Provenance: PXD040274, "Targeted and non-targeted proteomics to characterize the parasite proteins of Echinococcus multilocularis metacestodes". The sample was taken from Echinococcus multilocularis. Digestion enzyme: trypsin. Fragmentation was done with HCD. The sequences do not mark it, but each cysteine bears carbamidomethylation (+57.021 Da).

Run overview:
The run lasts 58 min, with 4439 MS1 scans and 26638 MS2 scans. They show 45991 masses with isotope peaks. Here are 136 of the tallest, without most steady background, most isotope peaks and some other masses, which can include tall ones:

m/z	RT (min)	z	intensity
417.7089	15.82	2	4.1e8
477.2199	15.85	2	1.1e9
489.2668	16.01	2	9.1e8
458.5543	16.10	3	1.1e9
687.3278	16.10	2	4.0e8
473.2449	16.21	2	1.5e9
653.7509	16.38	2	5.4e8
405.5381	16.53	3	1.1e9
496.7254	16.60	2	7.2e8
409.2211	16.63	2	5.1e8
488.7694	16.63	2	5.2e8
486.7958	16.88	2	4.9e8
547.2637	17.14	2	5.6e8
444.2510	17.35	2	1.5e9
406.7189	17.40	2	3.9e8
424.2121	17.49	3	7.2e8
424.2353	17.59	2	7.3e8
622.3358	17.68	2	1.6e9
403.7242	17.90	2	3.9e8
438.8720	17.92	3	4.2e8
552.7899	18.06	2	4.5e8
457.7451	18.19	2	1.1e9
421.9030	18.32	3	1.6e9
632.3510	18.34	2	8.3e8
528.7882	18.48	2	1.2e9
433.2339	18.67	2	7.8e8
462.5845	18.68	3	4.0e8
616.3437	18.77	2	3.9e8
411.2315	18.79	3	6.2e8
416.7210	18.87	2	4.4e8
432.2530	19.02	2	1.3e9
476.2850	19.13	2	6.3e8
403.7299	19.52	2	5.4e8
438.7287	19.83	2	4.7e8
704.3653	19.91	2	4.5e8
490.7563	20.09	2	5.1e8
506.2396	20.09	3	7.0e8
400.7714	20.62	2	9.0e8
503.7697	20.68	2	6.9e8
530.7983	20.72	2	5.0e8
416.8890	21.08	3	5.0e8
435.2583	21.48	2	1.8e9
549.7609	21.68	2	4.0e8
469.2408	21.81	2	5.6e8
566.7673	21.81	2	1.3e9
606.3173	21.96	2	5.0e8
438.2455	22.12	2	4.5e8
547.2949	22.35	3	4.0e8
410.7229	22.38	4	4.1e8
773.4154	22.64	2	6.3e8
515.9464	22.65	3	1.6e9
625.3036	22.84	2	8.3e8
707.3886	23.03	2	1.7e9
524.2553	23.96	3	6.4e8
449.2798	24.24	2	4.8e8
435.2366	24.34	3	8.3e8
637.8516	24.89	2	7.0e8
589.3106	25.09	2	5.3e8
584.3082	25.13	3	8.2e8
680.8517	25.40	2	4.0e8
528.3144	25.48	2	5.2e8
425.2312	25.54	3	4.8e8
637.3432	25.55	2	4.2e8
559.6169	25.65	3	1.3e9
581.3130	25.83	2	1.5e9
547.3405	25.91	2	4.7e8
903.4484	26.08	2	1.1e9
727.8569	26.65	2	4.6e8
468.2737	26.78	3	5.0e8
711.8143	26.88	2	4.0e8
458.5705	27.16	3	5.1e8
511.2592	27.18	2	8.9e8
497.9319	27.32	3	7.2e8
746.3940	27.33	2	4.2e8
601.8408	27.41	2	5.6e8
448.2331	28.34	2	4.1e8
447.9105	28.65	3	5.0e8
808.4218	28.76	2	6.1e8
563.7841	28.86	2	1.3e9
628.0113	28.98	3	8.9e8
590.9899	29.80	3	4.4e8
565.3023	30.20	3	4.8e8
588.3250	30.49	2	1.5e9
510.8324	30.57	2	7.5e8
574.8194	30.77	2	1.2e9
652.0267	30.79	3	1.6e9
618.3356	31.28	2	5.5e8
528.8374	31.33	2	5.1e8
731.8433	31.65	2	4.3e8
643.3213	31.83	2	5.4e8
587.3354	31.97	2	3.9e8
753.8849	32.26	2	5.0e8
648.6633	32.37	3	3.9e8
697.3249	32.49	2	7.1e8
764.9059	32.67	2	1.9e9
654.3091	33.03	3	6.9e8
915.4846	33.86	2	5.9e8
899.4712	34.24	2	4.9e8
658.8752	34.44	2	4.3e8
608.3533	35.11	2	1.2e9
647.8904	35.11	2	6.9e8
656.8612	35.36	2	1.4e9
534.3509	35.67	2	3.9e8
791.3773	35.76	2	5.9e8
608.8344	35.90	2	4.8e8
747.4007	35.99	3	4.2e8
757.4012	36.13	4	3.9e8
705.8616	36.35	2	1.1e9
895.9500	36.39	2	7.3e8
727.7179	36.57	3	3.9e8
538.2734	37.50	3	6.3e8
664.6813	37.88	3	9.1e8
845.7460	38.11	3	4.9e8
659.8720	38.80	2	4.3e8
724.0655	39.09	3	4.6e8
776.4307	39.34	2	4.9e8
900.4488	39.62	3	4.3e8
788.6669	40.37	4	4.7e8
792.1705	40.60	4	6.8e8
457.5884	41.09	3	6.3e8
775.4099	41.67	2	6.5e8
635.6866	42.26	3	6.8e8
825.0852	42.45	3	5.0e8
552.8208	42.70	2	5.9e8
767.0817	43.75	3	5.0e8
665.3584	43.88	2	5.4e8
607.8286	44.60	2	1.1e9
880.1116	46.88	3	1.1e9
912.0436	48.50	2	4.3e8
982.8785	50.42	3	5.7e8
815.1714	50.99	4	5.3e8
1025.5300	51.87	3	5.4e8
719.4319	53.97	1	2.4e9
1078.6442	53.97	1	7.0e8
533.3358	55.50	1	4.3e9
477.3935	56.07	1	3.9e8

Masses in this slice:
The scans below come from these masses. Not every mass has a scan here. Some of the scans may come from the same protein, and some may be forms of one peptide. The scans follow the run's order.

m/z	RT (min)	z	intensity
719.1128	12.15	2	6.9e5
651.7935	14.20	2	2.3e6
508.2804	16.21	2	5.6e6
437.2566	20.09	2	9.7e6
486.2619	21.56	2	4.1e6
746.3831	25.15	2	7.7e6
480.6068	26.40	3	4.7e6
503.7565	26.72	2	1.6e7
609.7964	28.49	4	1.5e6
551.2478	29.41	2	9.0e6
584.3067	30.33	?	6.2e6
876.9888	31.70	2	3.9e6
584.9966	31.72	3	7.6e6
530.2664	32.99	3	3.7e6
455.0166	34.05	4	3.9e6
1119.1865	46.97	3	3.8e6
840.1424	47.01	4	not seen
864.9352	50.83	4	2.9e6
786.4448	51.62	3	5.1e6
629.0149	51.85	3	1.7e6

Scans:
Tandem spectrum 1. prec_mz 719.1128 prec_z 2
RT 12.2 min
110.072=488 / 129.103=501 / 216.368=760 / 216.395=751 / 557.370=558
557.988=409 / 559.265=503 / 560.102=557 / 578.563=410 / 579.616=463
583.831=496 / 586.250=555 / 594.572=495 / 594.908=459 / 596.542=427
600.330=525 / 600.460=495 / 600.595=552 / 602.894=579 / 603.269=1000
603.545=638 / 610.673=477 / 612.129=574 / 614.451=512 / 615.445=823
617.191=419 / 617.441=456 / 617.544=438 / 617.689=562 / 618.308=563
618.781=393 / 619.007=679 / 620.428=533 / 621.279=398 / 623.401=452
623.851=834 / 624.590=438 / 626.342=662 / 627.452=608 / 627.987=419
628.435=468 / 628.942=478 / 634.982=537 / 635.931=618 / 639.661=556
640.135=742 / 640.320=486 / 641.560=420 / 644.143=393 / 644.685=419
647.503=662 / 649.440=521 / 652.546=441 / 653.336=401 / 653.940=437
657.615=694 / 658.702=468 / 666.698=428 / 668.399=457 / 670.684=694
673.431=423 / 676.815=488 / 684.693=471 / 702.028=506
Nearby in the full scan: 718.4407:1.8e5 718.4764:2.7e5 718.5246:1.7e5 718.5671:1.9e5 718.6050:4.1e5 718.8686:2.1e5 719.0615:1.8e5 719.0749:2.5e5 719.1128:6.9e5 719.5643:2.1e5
Explained peaks: no assignments
Leading candidate: not identified

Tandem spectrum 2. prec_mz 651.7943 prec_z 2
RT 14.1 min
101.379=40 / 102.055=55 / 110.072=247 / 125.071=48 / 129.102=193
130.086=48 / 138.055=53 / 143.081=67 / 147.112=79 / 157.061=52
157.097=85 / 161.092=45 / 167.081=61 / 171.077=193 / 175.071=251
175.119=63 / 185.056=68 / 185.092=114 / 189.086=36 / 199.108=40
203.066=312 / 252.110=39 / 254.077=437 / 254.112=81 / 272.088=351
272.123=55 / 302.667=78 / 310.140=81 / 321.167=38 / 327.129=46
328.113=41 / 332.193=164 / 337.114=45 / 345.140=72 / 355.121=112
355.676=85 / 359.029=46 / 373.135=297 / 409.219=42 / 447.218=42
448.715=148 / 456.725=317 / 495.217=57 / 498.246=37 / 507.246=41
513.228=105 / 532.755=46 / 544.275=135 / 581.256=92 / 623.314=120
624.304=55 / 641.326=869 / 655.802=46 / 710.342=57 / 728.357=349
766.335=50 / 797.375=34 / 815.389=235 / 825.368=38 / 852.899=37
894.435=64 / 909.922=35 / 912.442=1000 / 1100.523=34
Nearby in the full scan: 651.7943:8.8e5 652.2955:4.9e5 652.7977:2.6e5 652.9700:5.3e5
Explained peaks: 129.102 (y1-H2O); 130.086 (y1-NH3); 147.112 (y1); 157.097 (int(PS-CO)); 161.092 (int(ST-CO)); 167.081 (int(PS-H2O)); 171.077 (int(ST-H2O)); 175.071 (a2); 185.056 (b2-H2O); 185.092 (int(PS)); 189.086 (int(ST)); 199.108 (int(TP)); 203.066 (b2); 254.112 (int(PSS-H2O)); 272.088 (b3-H2O); 272.123 (int(PSS)); 310.140 (int(PPD)); 321.167 (y6 2+); 332.193 (y3); 355.676 (y7-H2O 2+); 373.135 (b4-H2O); 447.218 (y4); 456.725 (y9 2+); 495.217 (int(PPDGQ)); 498.246 (y10-H2O 2+); 507.246 (y10 2+); 544.275 (y5); 581.256 (int(PSSPPD)); 623.314 (y6-H2O); 624.304 (y6-NH3); 641.326 (y6); 710.342 (y7-H2O); 728.357 (y7); 797.375 (y8-H2O); 815.389 (y8); 894.435 (y9-H2O); 912.442 (y9); 1100.523 (y11)
Leading candidate: DSSTPSSPPDGQK (prob. 99%)
Protein: OCIA domain containing protein 1 (EmuJ_000755700, A0A068YCS5)

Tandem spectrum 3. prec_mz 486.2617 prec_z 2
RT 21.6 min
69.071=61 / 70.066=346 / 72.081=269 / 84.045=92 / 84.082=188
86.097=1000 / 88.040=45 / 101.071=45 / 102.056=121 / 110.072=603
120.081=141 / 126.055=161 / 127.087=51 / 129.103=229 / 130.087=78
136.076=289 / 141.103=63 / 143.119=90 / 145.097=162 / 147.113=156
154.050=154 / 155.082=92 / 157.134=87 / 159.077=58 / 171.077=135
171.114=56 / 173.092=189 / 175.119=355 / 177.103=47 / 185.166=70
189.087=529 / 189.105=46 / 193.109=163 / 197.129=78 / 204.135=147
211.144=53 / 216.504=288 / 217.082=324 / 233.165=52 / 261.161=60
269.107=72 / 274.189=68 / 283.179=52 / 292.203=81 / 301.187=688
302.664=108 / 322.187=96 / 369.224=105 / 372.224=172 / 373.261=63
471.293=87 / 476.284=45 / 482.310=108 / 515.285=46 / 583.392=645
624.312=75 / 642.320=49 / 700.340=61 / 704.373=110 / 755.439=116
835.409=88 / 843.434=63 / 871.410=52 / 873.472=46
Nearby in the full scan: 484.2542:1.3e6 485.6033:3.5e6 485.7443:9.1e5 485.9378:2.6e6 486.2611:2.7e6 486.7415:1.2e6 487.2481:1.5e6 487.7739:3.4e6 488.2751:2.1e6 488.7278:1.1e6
Explained peaks: 70.066 (immonium P); 72.081 (immonium V); 84.045 (immonium E-H2O); 86.097 (immonium L/I); 88.040 (immonium D); 102.056 (immonium E); 175.119 (y1); 189.087 (a2); 217.082 (b2); 274.189 (y2); 292.203 (y5 2+); 369.224 (y7-H2O 2+); 373.261 (y3); 583.392 (y5); 755.439 (y7)
Leading candidate: SEGDPLVVR (prob. 99%)
Protein: OCIA domain containing protein 1 (EmuJ_000755700, A0A068YCS5)
Probably co-isolated: ELRENASAIVAPGK (3+), giving 147.113 (y1); 204.135 (y2); 301.187 (y3); 372.224 (y4); 471.293 (y5); 642.320 (b5)

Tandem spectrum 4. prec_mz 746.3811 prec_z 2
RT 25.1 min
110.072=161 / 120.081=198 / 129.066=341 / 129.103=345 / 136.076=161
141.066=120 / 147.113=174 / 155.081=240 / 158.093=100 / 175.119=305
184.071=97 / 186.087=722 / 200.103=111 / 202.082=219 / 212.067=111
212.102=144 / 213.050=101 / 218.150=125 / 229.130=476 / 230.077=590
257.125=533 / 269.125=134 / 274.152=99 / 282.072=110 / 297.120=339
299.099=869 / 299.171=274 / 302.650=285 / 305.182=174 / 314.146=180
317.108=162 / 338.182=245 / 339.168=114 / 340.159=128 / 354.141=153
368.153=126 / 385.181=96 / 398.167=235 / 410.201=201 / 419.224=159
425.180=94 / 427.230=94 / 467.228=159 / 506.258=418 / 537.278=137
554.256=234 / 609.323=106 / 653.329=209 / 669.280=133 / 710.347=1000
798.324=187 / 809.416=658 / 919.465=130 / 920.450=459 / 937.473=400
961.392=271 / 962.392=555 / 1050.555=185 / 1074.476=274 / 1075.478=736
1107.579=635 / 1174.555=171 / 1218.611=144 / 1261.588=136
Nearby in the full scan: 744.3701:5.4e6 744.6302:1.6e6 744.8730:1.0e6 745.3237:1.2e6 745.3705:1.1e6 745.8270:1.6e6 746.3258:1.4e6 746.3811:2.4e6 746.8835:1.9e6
Explained peaks: 120.081 (immonium F); 129.066 (b2); 129.103 (y1-H2O); 147.113 (y1); 158.093 (a3); 184.071 (int(SN-H2O)); 186.087 (b3); 200.103 (int(AQ)); 202.082 (int(SN)); 218.150 (y2); 229.130 (a4); 257.125 (b4); 299.171 (int(QGL)); 305.182 (y3); 314.146 (int(GAQG)); 368.153 (b5-NH3); 385.181 (b5); 419.224 (y4); 425.180 (b6-NH3); 427.230 (int(QGLQ)); 506.258 (y5); 537.278 (b7-H2O); 609.323 (y12-H2O 2+); 653.329 (y6); 710.347 (y7); 809.416 (y8); 919.465 (y9-H2O); 920.450 (y9-NH3); 937.473 (y9); 1050.555 (y10); 1107.579 (y11); 1218.611 (y12-NH3)
Leading candidate: GAGAQGLQVGFSNSAK (prob. 99%)
Protein: Arf GAP and Pleckstrin domain containing protein (EmuJ_000911400, A0A068YGY1)

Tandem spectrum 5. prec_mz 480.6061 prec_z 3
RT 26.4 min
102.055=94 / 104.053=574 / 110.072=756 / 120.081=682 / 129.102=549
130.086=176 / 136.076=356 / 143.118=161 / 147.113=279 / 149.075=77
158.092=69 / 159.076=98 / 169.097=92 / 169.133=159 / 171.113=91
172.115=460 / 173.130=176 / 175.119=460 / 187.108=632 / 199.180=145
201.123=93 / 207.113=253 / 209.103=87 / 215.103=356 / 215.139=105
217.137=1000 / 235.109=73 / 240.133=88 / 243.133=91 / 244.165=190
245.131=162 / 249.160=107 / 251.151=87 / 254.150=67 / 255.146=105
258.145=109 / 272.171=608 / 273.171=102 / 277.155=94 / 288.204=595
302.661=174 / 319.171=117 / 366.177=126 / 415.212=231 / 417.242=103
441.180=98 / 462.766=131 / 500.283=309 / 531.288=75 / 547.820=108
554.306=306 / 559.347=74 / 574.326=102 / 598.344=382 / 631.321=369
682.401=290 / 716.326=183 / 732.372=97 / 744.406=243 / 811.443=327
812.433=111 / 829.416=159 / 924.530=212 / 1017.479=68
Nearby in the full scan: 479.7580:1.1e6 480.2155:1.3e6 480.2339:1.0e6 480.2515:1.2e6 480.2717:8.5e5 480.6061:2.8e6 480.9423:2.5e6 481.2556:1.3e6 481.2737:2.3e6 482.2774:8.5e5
Explained peaks: 102.055 (immonium E); 104.053 (immonium M); 110.072 (immonium H); 158.092 (y1-NH3); 175.119 (y1); 217.137 (a2); 245.131 (b2); 288.204 (y2); 417.242 (y3); 462.766 (y7 2+); 547.820 (y9 2+); 554.306 (y4); 598.344 (y10 2+); 682.401 (y5); 811.443 (y6); 924.530 (y7)
Leading candidate: MITGLLEKHELR (prob. 99%)
Protein: Expressed conserved protein (EmuJ_001051900, A0A068YDZ2)

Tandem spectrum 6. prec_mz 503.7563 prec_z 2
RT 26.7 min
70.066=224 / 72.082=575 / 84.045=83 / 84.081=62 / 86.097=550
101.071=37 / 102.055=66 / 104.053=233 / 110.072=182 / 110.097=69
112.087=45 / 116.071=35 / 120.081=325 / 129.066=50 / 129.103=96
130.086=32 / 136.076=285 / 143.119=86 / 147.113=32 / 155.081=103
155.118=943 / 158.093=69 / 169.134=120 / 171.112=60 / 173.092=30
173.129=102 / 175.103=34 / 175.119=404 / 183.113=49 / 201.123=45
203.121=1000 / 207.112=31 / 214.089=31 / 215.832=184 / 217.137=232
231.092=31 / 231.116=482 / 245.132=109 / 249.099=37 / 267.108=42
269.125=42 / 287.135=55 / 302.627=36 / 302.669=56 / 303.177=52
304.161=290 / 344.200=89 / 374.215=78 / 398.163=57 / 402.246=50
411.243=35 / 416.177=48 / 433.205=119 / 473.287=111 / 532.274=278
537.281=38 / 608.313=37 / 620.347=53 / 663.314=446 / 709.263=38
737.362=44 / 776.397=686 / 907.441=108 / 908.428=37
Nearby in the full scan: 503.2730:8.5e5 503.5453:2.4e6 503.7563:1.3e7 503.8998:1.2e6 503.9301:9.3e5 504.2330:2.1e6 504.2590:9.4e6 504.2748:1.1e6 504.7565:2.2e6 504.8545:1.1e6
Explained peaks: 72.082 (immonium V); 84.045 (immonium E-H2O); 86.097 (immonium L/I); 102.055 (immonium E); 104.053 (immonium M); 112.087 (immonium R-NH3); 158.093 (y1-NH3); 175.119 (y1); 203.121 (a2); 217.137 (int(ML-CO)); 231.116 (b2); 245.132 (int(ML)); 287.135 (y2-NH3); 304.161 (y2); 344.200 (b3); 416.177 (y3-NH3); 433.205 (y3); 532.274 (y4); 663.314 (y5); 776.397 (y6); 907.441 (y7)
Leading candidate: VMLMVEER (prob. 99%)
Protein: Expressed conserved protein (EmuJ_001051900, A0A068YDZ2)

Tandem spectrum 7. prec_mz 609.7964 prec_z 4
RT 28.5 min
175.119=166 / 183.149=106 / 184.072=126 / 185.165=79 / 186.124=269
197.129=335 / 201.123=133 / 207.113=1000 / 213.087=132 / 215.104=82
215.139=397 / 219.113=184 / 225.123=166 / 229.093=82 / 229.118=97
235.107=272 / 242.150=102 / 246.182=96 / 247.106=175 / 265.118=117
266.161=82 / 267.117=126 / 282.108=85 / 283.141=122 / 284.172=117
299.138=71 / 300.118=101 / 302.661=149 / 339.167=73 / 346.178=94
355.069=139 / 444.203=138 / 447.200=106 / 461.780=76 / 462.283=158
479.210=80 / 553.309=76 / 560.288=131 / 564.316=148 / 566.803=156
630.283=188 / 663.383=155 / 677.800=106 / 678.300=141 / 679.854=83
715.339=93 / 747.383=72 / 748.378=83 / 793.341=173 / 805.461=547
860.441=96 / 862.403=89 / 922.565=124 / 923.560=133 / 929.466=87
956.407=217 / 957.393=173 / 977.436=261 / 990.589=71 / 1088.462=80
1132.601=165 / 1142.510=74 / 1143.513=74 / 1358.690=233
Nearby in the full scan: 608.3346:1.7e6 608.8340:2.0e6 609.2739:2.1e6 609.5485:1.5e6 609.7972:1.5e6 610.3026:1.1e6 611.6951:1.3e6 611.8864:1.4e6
Explained peaks: 175.119 (y1); 207.113 (a2); 235.107 (b2); 564.316 (y4); 566.803 (y9 2+); 663.383 (y5); 679.854 (y11 2+); 748.378 (y12 2+); 929.466 (y15 2+); 1132.601 (y9); 1358.690 (y11)
Leading candidate: SFANGTAQYHPEPEDKVEFIR as its M+1 isotope (prob. 80%); SFAN(+0.98)GTAQYHPEPEDKVEFIR (prob. 10%)
The 1 Da shift has two readings: isotope or deamidation.
Protein: NADP dependent malic enzyme (EmuJ_000695200, A0A068Y3R1)

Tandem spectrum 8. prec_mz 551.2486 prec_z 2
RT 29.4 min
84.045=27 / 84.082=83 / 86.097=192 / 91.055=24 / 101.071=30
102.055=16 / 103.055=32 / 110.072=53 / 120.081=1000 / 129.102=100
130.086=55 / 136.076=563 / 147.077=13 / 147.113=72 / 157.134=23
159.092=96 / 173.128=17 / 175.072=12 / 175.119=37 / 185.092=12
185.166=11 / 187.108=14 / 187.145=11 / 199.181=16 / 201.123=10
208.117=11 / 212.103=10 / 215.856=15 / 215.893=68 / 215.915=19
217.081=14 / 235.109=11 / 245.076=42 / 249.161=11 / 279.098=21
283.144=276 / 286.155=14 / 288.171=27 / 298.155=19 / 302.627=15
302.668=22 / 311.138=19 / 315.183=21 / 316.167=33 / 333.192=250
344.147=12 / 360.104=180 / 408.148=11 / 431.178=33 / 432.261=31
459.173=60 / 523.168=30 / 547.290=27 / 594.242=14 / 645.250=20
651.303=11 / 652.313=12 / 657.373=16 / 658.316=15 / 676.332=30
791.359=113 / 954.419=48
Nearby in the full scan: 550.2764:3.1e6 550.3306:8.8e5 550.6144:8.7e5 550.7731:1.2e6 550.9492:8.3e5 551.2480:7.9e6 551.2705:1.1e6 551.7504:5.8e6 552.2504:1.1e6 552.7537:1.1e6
Explained peaks: 84.045 (immonium E-H2O); 84.082 (immonium K-NH3); 102.055 (immonium E); 120.081 (immonium F); 129.102 (y1-H2O); 130.086 (y1-NH3); 136.076 (immonium Y); 147.113 (y1); 159.092 (immonium W); 217.081 (int(DE-CO)); 245.076 (int(DE)); 279.098 (int(YD)); 283.144 (a2); 286.155 (int(VW)); 311.138 (b2); 315.183 (y2-H2O); 316.167 (y2-NH3); 333.192 (y2); 344.147 (int(EDV)); 360.104 (int(DED)); 432.261 (y3); 459.173 (int(DEDV)); 523.168 (int(YDED)); 547.290 (y4); 658.316 (y5-H2O); 676.332 (y5); 791.359 (y6); 954.419 (y7)
Leading candidate: FYDEDVWK (prob. 99%)
Protein: Expressed conserved protein (EmuJ_001051900, A0A068YDZ2)

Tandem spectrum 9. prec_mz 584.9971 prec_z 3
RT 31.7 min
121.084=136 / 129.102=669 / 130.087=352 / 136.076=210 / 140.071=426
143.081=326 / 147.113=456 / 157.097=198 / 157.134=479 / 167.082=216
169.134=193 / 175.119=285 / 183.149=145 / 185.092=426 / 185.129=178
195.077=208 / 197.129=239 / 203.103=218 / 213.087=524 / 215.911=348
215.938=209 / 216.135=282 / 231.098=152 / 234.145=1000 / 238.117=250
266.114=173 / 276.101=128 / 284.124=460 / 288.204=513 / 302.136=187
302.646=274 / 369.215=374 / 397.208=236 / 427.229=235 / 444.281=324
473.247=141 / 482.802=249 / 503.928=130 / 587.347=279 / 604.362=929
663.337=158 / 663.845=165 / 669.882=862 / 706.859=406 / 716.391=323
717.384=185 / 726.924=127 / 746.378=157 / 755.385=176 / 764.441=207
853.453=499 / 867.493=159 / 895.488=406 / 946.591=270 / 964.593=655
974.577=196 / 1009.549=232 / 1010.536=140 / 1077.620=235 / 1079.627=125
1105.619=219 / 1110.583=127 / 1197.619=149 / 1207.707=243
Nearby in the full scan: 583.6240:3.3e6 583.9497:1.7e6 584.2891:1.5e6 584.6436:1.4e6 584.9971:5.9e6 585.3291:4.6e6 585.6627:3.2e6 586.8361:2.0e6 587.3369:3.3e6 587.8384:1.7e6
Explained peaks: 129.102 (y1-H2O); 130.087 (y1-NH3); 147.113 (y1); 203.103 (a2); 213.087 (b2-H2O); 216.135 (y2-H2O); 231.098 (b2); 234.145 (y2); 276.101 (int(MGS)); 284.124 (b3-H2O); 302.136 (b3); 397.208 (b4-H2O); 444.281 (y4); 482.802 (y9 2+); 604.362 (y12 2+); 669.882 (y13 2+); 946.591 (y9-H2O); 964.593 (y9); 1207.707 (y12)
Leading candidate: ETAIMGSVPRPGLPISK (prob. 99%)
Protein: Expressed conserved protein (EmuJ_001051900, A0A068YDZ2)

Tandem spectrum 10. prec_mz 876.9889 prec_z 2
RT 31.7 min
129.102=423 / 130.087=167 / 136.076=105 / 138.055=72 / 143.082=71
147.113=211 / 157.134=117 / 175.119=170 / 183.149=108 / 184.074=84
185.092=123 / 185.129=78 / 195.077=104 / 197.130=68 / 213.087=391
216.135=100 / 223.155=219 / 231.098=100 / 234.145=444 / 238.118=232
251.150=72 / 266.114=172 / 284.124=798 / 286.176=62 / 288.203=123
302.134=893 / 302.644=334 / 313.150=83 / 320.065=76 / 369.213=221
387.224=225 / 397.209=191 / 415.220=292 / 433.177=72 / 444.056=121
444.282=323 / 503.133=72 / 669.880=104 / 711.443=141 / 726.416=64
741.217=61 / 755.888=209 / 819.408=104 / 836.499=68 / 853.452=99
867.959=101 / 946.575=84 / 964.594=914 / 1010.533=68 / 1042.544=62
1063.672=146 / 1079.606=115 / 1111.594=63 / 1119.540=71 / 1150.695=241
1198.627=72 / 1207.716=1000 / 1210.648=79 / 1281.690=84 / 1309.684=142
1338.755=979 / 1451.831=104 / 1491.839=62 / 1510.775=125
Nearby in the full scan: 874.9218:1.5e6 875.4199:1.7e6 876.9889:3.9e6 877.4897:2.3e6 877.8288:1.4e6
The same neutral mass as scan 9, at another charge and at about the same time. Recurring here: that scan's b2, b3, y1, y2, y4, y9, y12 and y13 2+.
Explained peaks: 129.102 (y1-H2O); 130.087 (y1-NH3); 147.113 (y1); 157.134 (int(AI-CO)); 185.129 (int(AI)); 197.130 (int(VP)); 213.087 (b2-H2O); 216.135 (y2-H2O); 231.098 (b2); 234.145 (y2); 284.124 (b3-H2O); 286.176 (int(TAI)); 302.134 (b3); 387.224 (a4); 397.209 (b4-H2O); 415.220 (b4); 444.282 (y4); 669.880 (y13 2+); 711.443 (y7); 726.416 (y14 2+); 946.575 (y9-H2O); 964.594 (y9); 1042.544 (b10); 1063.672 (y10); 1150.695 (y11); 1207.716 (y12); 1281.690 (a13); 1309.684 (b13); 1338.755 (y13); 1451.831 (y14)
Leading candidate: ETAIMGSVPRPGLPISK (prob. 99%)
Protein: Expressed conserved protein (EmuJ_001051900, A0A068YDZ2)

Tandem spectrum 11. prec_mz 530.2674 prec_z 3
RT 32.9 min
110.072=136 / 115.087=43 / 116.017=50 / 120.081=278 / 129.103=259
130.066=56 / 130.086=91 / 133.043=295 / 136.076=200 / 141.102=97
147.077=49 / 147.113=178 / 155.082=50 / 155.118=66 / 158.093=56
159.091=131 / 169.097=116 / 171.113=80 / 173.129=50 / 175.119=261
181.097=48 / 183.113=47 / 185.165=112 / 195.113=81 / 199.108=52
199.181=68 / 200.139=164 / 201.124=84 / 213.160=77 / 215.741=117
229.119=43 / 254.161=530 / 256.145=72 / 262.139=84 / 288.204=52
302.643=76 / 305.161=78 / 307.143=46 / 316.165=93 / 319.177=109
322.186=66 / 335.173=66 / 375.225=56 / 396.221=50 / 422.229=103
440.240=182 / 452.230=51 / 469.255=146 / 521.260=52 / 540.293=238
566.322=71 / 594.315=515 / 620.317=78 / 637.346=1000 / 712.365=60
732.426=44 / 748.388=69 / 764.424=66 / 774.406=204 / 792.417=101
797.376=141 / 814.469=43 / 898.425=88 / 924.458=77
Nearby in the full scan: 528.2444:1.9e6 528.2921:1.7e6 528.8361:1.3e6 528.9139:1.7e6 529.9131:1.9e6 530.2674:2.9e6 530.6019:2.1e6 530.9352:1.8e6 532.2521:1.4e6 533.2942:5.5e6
Explained peaks: 120.081 (immonium F); 133.043 (immonium C(cam)); 141.102 (int(PA-CO)); 155.082 (int(PG)); 158.093 (y1-NH3); 159.091 (immonium W); 169.097 (int(PA)); 171.113 (int(PT-CO)); 175.119 (y1); 181.097 (int(PT-H2O)); 199.108 (int(PT)); 254.161 (b2); 262.139 (y4-NH3 2+); 305.161 (y2-NH3); 316.165 (int(PAF)); 319.177 (y5 2+); 322.186 (y2); 422.229 (b3-H2O); 440.240 (b3); 452.230 (y3-NH3); 469.255 (y3); 540.293 (y4); 566.322 (a5); 594.315 (b5); 620.317 (y5-NH3); 637.346 (y5); 764.424 (a7); 774.406 (b7-H2O); 792.417 (b7); 797.376 (y6); 898.425 (y7)
Leading candidate: RPWPGPTCPAFFR (prob. 99%)
Protein: Arf GAP and Pleckstrin domain containing protein (EmuJ_000911400, A0A068YGY1)

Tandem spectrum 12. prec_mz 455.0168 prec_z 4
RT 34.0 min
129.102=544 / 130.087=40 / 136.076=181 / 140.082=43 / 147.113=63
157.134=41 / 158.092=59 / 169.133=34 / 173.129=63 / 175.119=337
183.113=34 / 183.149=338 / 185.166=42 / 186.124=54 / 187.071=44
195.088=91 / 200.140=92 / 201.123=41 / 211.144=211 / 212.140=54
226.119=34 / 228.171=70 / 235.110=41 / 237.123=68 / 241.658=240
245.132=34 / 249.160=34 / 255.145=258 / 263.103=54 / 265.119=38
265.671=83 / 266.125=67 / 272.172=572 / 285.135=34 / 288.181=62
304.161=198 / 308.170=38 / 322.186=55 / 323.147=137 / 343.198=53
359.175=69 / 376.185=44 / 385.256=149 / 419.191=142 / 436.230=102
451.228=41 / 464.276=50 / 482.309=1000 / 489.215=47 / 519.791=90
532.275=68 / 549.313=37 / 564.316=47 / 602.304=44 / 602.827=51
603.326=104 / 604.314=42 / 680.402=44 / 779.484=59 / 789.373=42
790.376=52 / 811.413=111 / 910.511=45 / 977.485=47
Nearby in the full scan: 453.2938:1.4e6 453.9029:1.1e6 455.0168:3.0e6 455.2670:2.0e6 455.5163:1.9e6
Explained peaks: 158.092 (y1-NH3); 173.129 (int(SL-CO)); 175.119 (y1); 183.113 (int(SL-H2O)); 195.088 (int(GH)); 201.123 (int(SL)); 211.144 (b2-NH3); 226.119 (int(QP)); 228.171 (b2); 235.110 (int(DF-CO)); 237.123 (b4-NH3 2+); 241.658 (y4 2+); 255.145 (y2-NH3); 263.103 (int(DF)); 266.125 (int(HQ)); 272.172 (y2); 308.170 (int(LGH)); 323.147 (int(GHQ)); 343.198 (b3); 376.185 (int(DFL)); 385.256 (y3); 436.230 (int(LGHQ)); 482.309 (y4); 519.791 (b9 2+); 602.827 (b11-H2O 2+); 779.484 (y7); 910.511 (b8)
Leading candidate: VKDFLLGHQPSLPLPR (prob. 99%)
Protein: OCIA domain containing protein 1 (EmuJ_000755700, A0A068YCS5)
Probably co-isolated: IMNVIGEAIDER (3+), giving 245.132 (b2); 304.161 (y2); 359.175 (b3); 419.191 (y3); 532.275 (y4); 789.373 (y7)

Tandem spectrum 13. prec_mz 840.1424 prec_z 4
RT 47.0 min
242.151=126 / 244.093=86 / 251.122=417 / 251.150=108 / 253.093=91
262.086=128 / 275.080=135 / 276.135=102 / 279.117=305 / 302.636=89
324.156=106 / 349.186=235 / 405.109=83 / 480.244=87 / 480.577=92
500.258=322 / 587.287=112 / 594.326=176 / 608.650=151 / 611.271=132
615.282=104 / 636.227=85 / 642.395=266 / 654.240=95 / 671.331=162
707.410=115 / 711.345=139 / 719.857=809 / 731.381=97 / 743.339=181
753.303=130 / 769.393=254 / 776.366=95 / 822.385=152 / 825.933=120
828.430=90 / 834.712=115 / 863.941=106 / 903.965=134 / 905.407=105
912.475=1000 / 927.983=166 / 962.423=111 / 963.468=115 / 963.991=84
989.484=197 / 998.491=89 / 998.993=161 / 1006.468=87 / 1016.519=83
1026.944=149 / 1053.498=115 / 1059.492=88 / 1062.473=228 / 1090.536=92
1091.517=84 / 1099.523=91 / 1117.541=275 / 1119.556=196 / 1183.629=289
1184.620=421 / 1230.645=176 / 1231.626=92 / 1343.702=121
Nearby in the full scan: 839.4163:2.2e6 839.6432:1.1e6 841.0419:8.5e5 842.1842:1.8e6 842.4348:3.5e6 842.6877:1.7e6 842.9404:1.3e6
Explained peaks: 275.080 (b2); 276.135 (int(AFG)); 405.109 (int(DCE)); 500.258 (y4); 594.326 (int(PPNTAL)); 608.650 (y16 3+); 615.282 (y5); 636.227 (b5-H2O); 654.240 (b5); 743.339 (y6); 753.303 (b6); 863.941 (y15 2+); 903.965 (y16-NH3 2+); 912.475 (y16 2+); 989.484 (y8); 1099.523 (y9-H2O); 1117.541 (y9); 1230.645 (y10); 1343.702 (y11)
Leading candidate: CNMTFVDCEAFGVPPNTALIQFVQDHSTR as its M+3 isotope (prob. 90%)
Protein: Arf GAP and Pleckstrin domain containing protein (EmuJ_000911400, A0A068YGY1)

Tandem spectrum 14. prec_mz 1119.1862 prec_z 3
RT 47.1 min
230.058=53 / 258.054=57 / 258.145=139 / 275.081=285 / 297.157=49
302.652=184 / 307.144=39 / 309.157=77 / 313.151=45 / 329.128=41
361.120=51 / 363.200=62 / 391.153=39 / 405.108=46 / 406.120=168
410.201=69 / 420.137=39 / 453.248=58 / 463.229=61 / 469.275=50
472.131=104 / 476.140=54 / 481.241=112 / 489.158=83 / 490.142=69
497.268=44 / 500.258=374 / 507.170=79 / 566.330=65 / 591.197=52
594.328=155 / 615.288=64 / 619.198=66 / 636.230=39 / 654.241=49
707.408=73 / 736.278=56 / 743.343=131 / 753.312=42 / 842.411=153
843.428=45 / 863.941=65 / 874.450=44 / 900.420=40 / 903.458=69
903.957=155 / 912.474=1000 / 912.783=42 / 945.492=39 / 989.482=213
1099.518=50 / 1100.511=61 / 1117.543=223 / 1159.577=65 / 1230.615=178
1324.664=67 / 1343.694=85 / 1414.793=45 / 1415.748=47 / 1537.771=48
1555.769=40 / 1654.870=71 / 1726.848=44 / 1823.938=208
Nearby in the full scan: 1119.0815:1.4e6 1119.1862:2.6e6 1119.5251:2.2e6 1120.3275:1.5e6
Explained peaks: 258.054 (b2-NH3); 275.081 (b2); 309.157 (int(PPN)); 313.151 (int(PNT)); 361.120 (int(CEA)); 363.200 (y3); 405.108 (int(DCE)); 406.120 (b3); 410.201 (int(PPNT)); 481.241 (int(PPNTA)); 489.158 (b4-H2O); 490.142 (b4-NH3); 497.268 (int(PNTAL)); 500.258 (y4); 507.170 (b4); 594.328 (int(PPNTAL)); 615.288 (y5); 636.230 (b5-H2O); 654.241 (b5); 736.278 (b6-NH3); 743.343 (y6); 753.312 (b6); 842.411 (y7); 863.941 (y15 2+); 903.458 (y16-H2O 2+); 903.957 (y16-NH3 2+); 912.474 (y16 2+); 989.482 (y8); 1099.518 (y9-H2O); 1100.511 (y9-NH3); 1117.543 (y9); 1230.615 (y10); 1343.694 (y11); 1823.938 (y16)
Leading candidate: CNMTFVDCEAFGVPPNTALIQFVQDHSTR as its M+1 isotope (prob. 99%)
Protein: Arf GAP and Pleckstrin domain containing protein (EmuJ_000911400, A0A068YGY1)

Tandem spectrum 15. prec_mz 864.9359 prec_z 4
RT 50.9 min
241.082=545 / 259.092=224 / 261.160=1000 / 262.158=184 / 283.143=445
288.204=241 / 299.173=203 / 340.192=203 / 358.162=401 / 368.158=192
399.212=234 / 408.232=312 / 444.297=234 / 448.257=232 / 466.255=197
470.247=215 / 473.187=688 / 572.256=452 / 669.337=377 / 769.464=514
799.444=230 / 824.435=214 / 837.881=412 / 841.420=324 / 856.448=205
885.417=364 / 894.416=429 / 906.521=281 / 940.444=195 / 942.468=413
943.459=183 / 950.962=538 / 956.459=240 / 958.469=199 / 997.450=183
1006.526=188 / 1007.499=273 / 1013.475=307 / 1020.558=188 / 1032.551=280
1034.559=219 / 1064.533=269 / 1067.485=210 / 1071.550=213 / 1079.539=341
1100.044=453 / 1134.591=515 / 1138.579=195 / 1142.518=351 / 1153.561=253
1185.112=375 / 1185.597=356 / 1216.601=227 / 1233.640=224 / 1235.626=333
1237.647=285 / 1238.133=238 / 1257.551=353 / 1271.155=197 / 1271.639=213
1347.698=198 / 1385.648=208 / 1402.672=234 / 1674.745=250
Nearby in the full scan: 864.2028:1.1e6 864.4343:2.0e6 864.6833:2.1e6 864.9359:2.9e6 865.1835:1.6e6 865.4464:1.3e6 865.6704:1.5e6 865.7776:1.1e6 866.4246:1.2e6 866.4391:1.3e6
Explained peaks: 261.160 (b2); 299.173 (int(IAN)); 368.158 (int(FYG)); 399.212 (y3); 408.232 (b3); 470.247 (y4); 669.337 (y6); 837.881 (y16 2+); 885.417 (y8); 894.416 (y17 2+); 950.962 (y18 2+); 956.459 (y9); 1007.499 (y19 2+); 1013.475 (y10); 1064.533 (y20 2+); 1100.044 (y21 2+); 1142.518 (y11); 1185.112 (y23 2+); 1235.626 (y24 2+); 1257.551 (y12); 1271.155 (y25 2+); 1385.648 (y13); 1674.745 (y16)
Leading candidate: FLFYGAGSAATGIANILISAMKDEGASEAQAHSR as its M+2 isotope (prob. 99%)
Protein: NADP dependent malic enzyme (EmuJ_000695200, A0A068Y3R1)

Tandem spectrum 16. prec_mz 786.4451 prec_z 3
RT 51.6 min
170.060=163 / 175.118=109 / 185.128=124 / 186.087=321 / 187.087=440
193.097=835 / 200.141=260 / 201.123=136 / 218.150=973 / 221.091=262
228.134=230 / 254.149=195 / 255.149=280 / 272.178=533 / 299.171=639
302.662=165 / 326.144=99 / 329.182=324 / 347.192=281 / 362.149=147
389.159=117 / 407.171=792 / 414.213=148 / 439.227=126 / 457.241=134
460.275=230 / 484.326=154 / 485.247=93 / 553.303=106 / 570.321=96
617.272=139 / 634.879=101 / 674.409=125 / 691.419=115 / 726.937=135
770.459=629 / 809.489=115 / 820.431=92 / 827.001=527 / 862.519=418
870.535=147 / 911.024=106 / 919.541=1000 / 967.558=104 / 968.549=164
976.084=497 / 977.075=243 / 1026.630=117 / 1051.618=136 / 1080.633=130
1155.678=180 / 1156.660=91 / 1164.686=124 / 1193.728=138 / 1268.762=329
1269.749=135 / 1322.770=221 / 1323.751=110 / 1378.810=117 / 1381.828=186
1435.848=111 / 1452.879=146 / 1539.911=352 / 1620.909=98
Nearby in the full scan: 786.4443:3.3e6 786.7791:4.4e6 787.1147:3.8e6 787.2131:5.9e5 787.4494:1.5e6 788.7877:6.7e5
Explained peaks: 185.128 (int(AI)); 186.087 (int(NA)); 193.097 (a2); 200.141 (y2-H2O); 201.123 (y2-NH3); 218.150 (y2); 221.091 (b2); 228.134 (int(LN)); 299.171 (int(LNA)); 329.182 (y3-H2O); 347.192 (y3); 389.159 (b3-H2O); 407.171 (b3); 414.213 (int(WLN)); 460.275 (y4); 485.247 (int(WLNA)); 617.272 (b5-NH3); 634.879 (y11 2+); 674.409 (y6); 691.419 (y12 2+); 726.937 (y13 2+); 770.459 (y14 2+); 827.001 (y15 2+); 862.519 (y16 2+); 870.535 (y8); 911.024 (y17-NH3 2+); 919.541 (y17 2+); 976.084 (y18 2+); 1026.630 (y9); 1155.678 (y10); 1268.762 (y11); 1435.848 (y13-NH3); 1452.879 (y13); 1539.911 (y14)
Leading candidate: GYWLNAISAIIERPVTLLEAK (prob. 99%)
Protein: Arf GAP and Pleckstrin domain containing protein (EmuJ_000911400, A0A068YGY1)

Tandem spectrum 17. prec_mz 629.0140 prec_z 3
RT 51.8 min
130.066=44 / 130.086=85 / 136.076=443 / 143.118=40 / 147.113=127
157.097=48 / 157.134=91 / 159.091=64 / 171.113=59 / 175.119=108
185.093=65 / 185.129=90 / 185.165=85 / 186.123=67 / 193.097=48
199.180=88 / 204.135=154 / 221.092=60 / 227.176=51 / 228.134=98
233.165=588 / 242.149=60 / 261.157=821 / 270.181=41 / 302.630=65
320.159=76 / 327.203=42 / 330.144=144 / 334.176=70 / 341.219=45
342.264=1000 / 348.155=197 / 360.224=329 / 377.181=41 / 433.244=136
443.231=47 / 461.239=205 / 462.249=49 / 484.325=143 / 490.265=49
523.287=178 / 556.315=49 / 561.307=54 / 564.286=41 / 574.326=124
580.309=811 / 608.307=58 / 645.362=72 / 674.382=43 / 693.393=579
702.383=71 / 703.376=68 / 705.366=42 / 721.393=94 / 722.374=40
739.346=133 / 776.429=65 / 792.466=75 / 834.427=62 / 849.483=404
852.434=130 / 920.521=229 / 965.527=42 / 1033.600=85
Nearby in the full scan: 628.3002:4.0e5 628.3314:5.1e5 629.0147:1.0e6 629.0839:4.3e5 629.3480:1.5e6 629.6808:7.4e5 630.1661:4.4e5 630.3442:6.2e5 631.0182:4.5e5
Explained peaks: 130.086 (y1-NH3); 136.076 (immonium Y); 143.118 (int(IG-CO)); 147.113 (y1); 157.097 (int(GV)); 157.134 (int(LA-CO)); 171.113 (int(IG)); 185.093 (int(PS)); 185.129 (int(LA)); 186.123 (y2-H2O); 193.097 (int(GY-CO)); 199.180 (int(LL-CO)); 204.135 (y2); 221.092 (int(GY)); 227.176 (int(LL)); 228.134 (int(AGV)); 233.165 (a2); 242.149 (int(LAG)); 261.157 (b2); 270.181 (int(GVI)); 320.159 (int(GYV)); 327.203 (int(GVIG)); 330.144 (int(PSY-H2O)); 334.176 (int(IGY)); 341.219 (int(LAGV)); 348.155 (int(PSY)); 360.224 (y4); 377.181 (int(GYVG)); 433.244 (int(VIGY)); 461.239 (int(PSYL)); 523.287 (y5); 574.326 (int(PSYLL)); 580.309 (y6); 645.362 (int(PSYLLA)); 693.393 (y7); 739.346 (b6); 792.466 (y8); 834.427 (b7-H2O); 849.483 (y9); 852.434 (b7); 920.521 (y10); 1033.600 (y11)
Leading candidate: LFMPSYLLAGVIGYVGGK (prob. 99%)
Protein: OCIA domain containing protein 1 (EmuJ_000755700, A0A068YCS5)

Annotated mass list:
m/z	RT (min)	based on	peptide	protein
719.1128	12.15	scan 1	not assigned	-
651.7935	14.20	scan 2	DSSTPSSPPDGQK	OCIA domain containing protein 1 (A0A068YCS5)
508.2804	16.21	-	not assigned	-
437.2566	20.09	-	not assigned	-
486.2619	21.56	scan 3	SEGDPLVVR	OCIA domain containing protein 1 (A0A068YCS5)
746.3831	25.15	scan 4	GAGAQGLQVGFSNSAK	Arf GAP and Pleckstrin domain containing protein (A0A068YGY1)
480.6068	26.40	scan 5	MITGLLEKHELR	Expressed conserved protein (A0A068YDZ2)
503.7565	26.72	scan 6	VMLMVEER	Expressed conserved protein (A0A068YDZ2)
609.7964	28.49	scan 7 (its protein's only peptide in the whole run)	SFANGTAQYHPEPEDKVEFIR as its M+1 isotope (uncertain)	NADP dependent malic enzyme (A0A068Y3R1) (rests on one peptide)
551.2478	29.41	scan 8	FYDEDVWK	Expressed conserved protein (A0A068YDZ2)
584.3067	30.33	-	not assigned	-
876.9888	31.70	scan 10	ETAIMGSVPRPGLPISK	Expressed conserved protein (A0A068YDZ2)
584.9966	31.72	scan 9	ETAIMGSVPRPGLPISK	Expressed conserved protein (A0A068YDZ2)
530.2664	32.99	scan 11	RPWPGPTCPAFFR	Arf GAP and Pleckstrin domain containing protein (A0A068YGY1)
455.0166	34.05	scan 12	VKDFLLGHQPSLPLPR	OCIA domain containing protein 1 (A0A068YCS5)
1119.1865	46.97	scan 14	CNMTFVDCEAFGVPPNTALIQFVQDHSTR as its M+1 isotope	Arf GAP and Pleckstrin domain containing protein (A0A068YGY1)
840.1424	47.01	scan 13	CNMTFVDCEAFGVPPNTALIQFVQDHSTR as its M+3 isotope	Arf GAP and Pleckstrin domain containing protein (A0A068YGY1)
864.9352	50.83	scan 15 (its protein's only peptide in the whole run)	FLFYGAGSAATGIANILISAMKDEGASEAQAHSR as its M+2 isotope	NADP dependent malic enzyme (A0A068Y3R1) (rests on one peptide)
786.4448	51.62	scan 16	GYWLNAISAIIERPVTLLEAK	Arf GAP and Pleckstrin domain containing protein (A0A068YGY1)
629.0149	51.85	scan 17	LFMPSYLLAGVIGYVGGK	OCIA domain containing protein 1 (A0A068YCS5)

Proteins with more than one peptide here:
- Scans 2, 3, 12 and 17: 4 peptides of OCIA domain containing protein 1 (EmuJ_000755700, A0A068YCS5). These scans cover residues 24-41, 60-75, 88-96 and 122-134 of its 173 residues.
- Scans 4, 11, 13, 14 and 16: 4 peptides of Arf GAP and Pleckstrin domain containing protein (EmuJ_000911400, A0A068YGY1). These scans cover residues 98-110, 126-141, 189-217 and 360-380 of its 390 residues.
- Scans 5, 6, 8, 9 and 10: 4 peptides of Expressed conserved protein (EmuJ_001051900, A0A068YDZ2). These scans cover residues 35-46, 51-58, 73-89 and 111-118 of its 124 residues.
- Scans 7 and 15: 2 peptides of NADP dependent malic enzyme (EmuJ_000695200, A0A068Y3R1). These scans cover residues 303-336 and 530-550 of its 571 residues.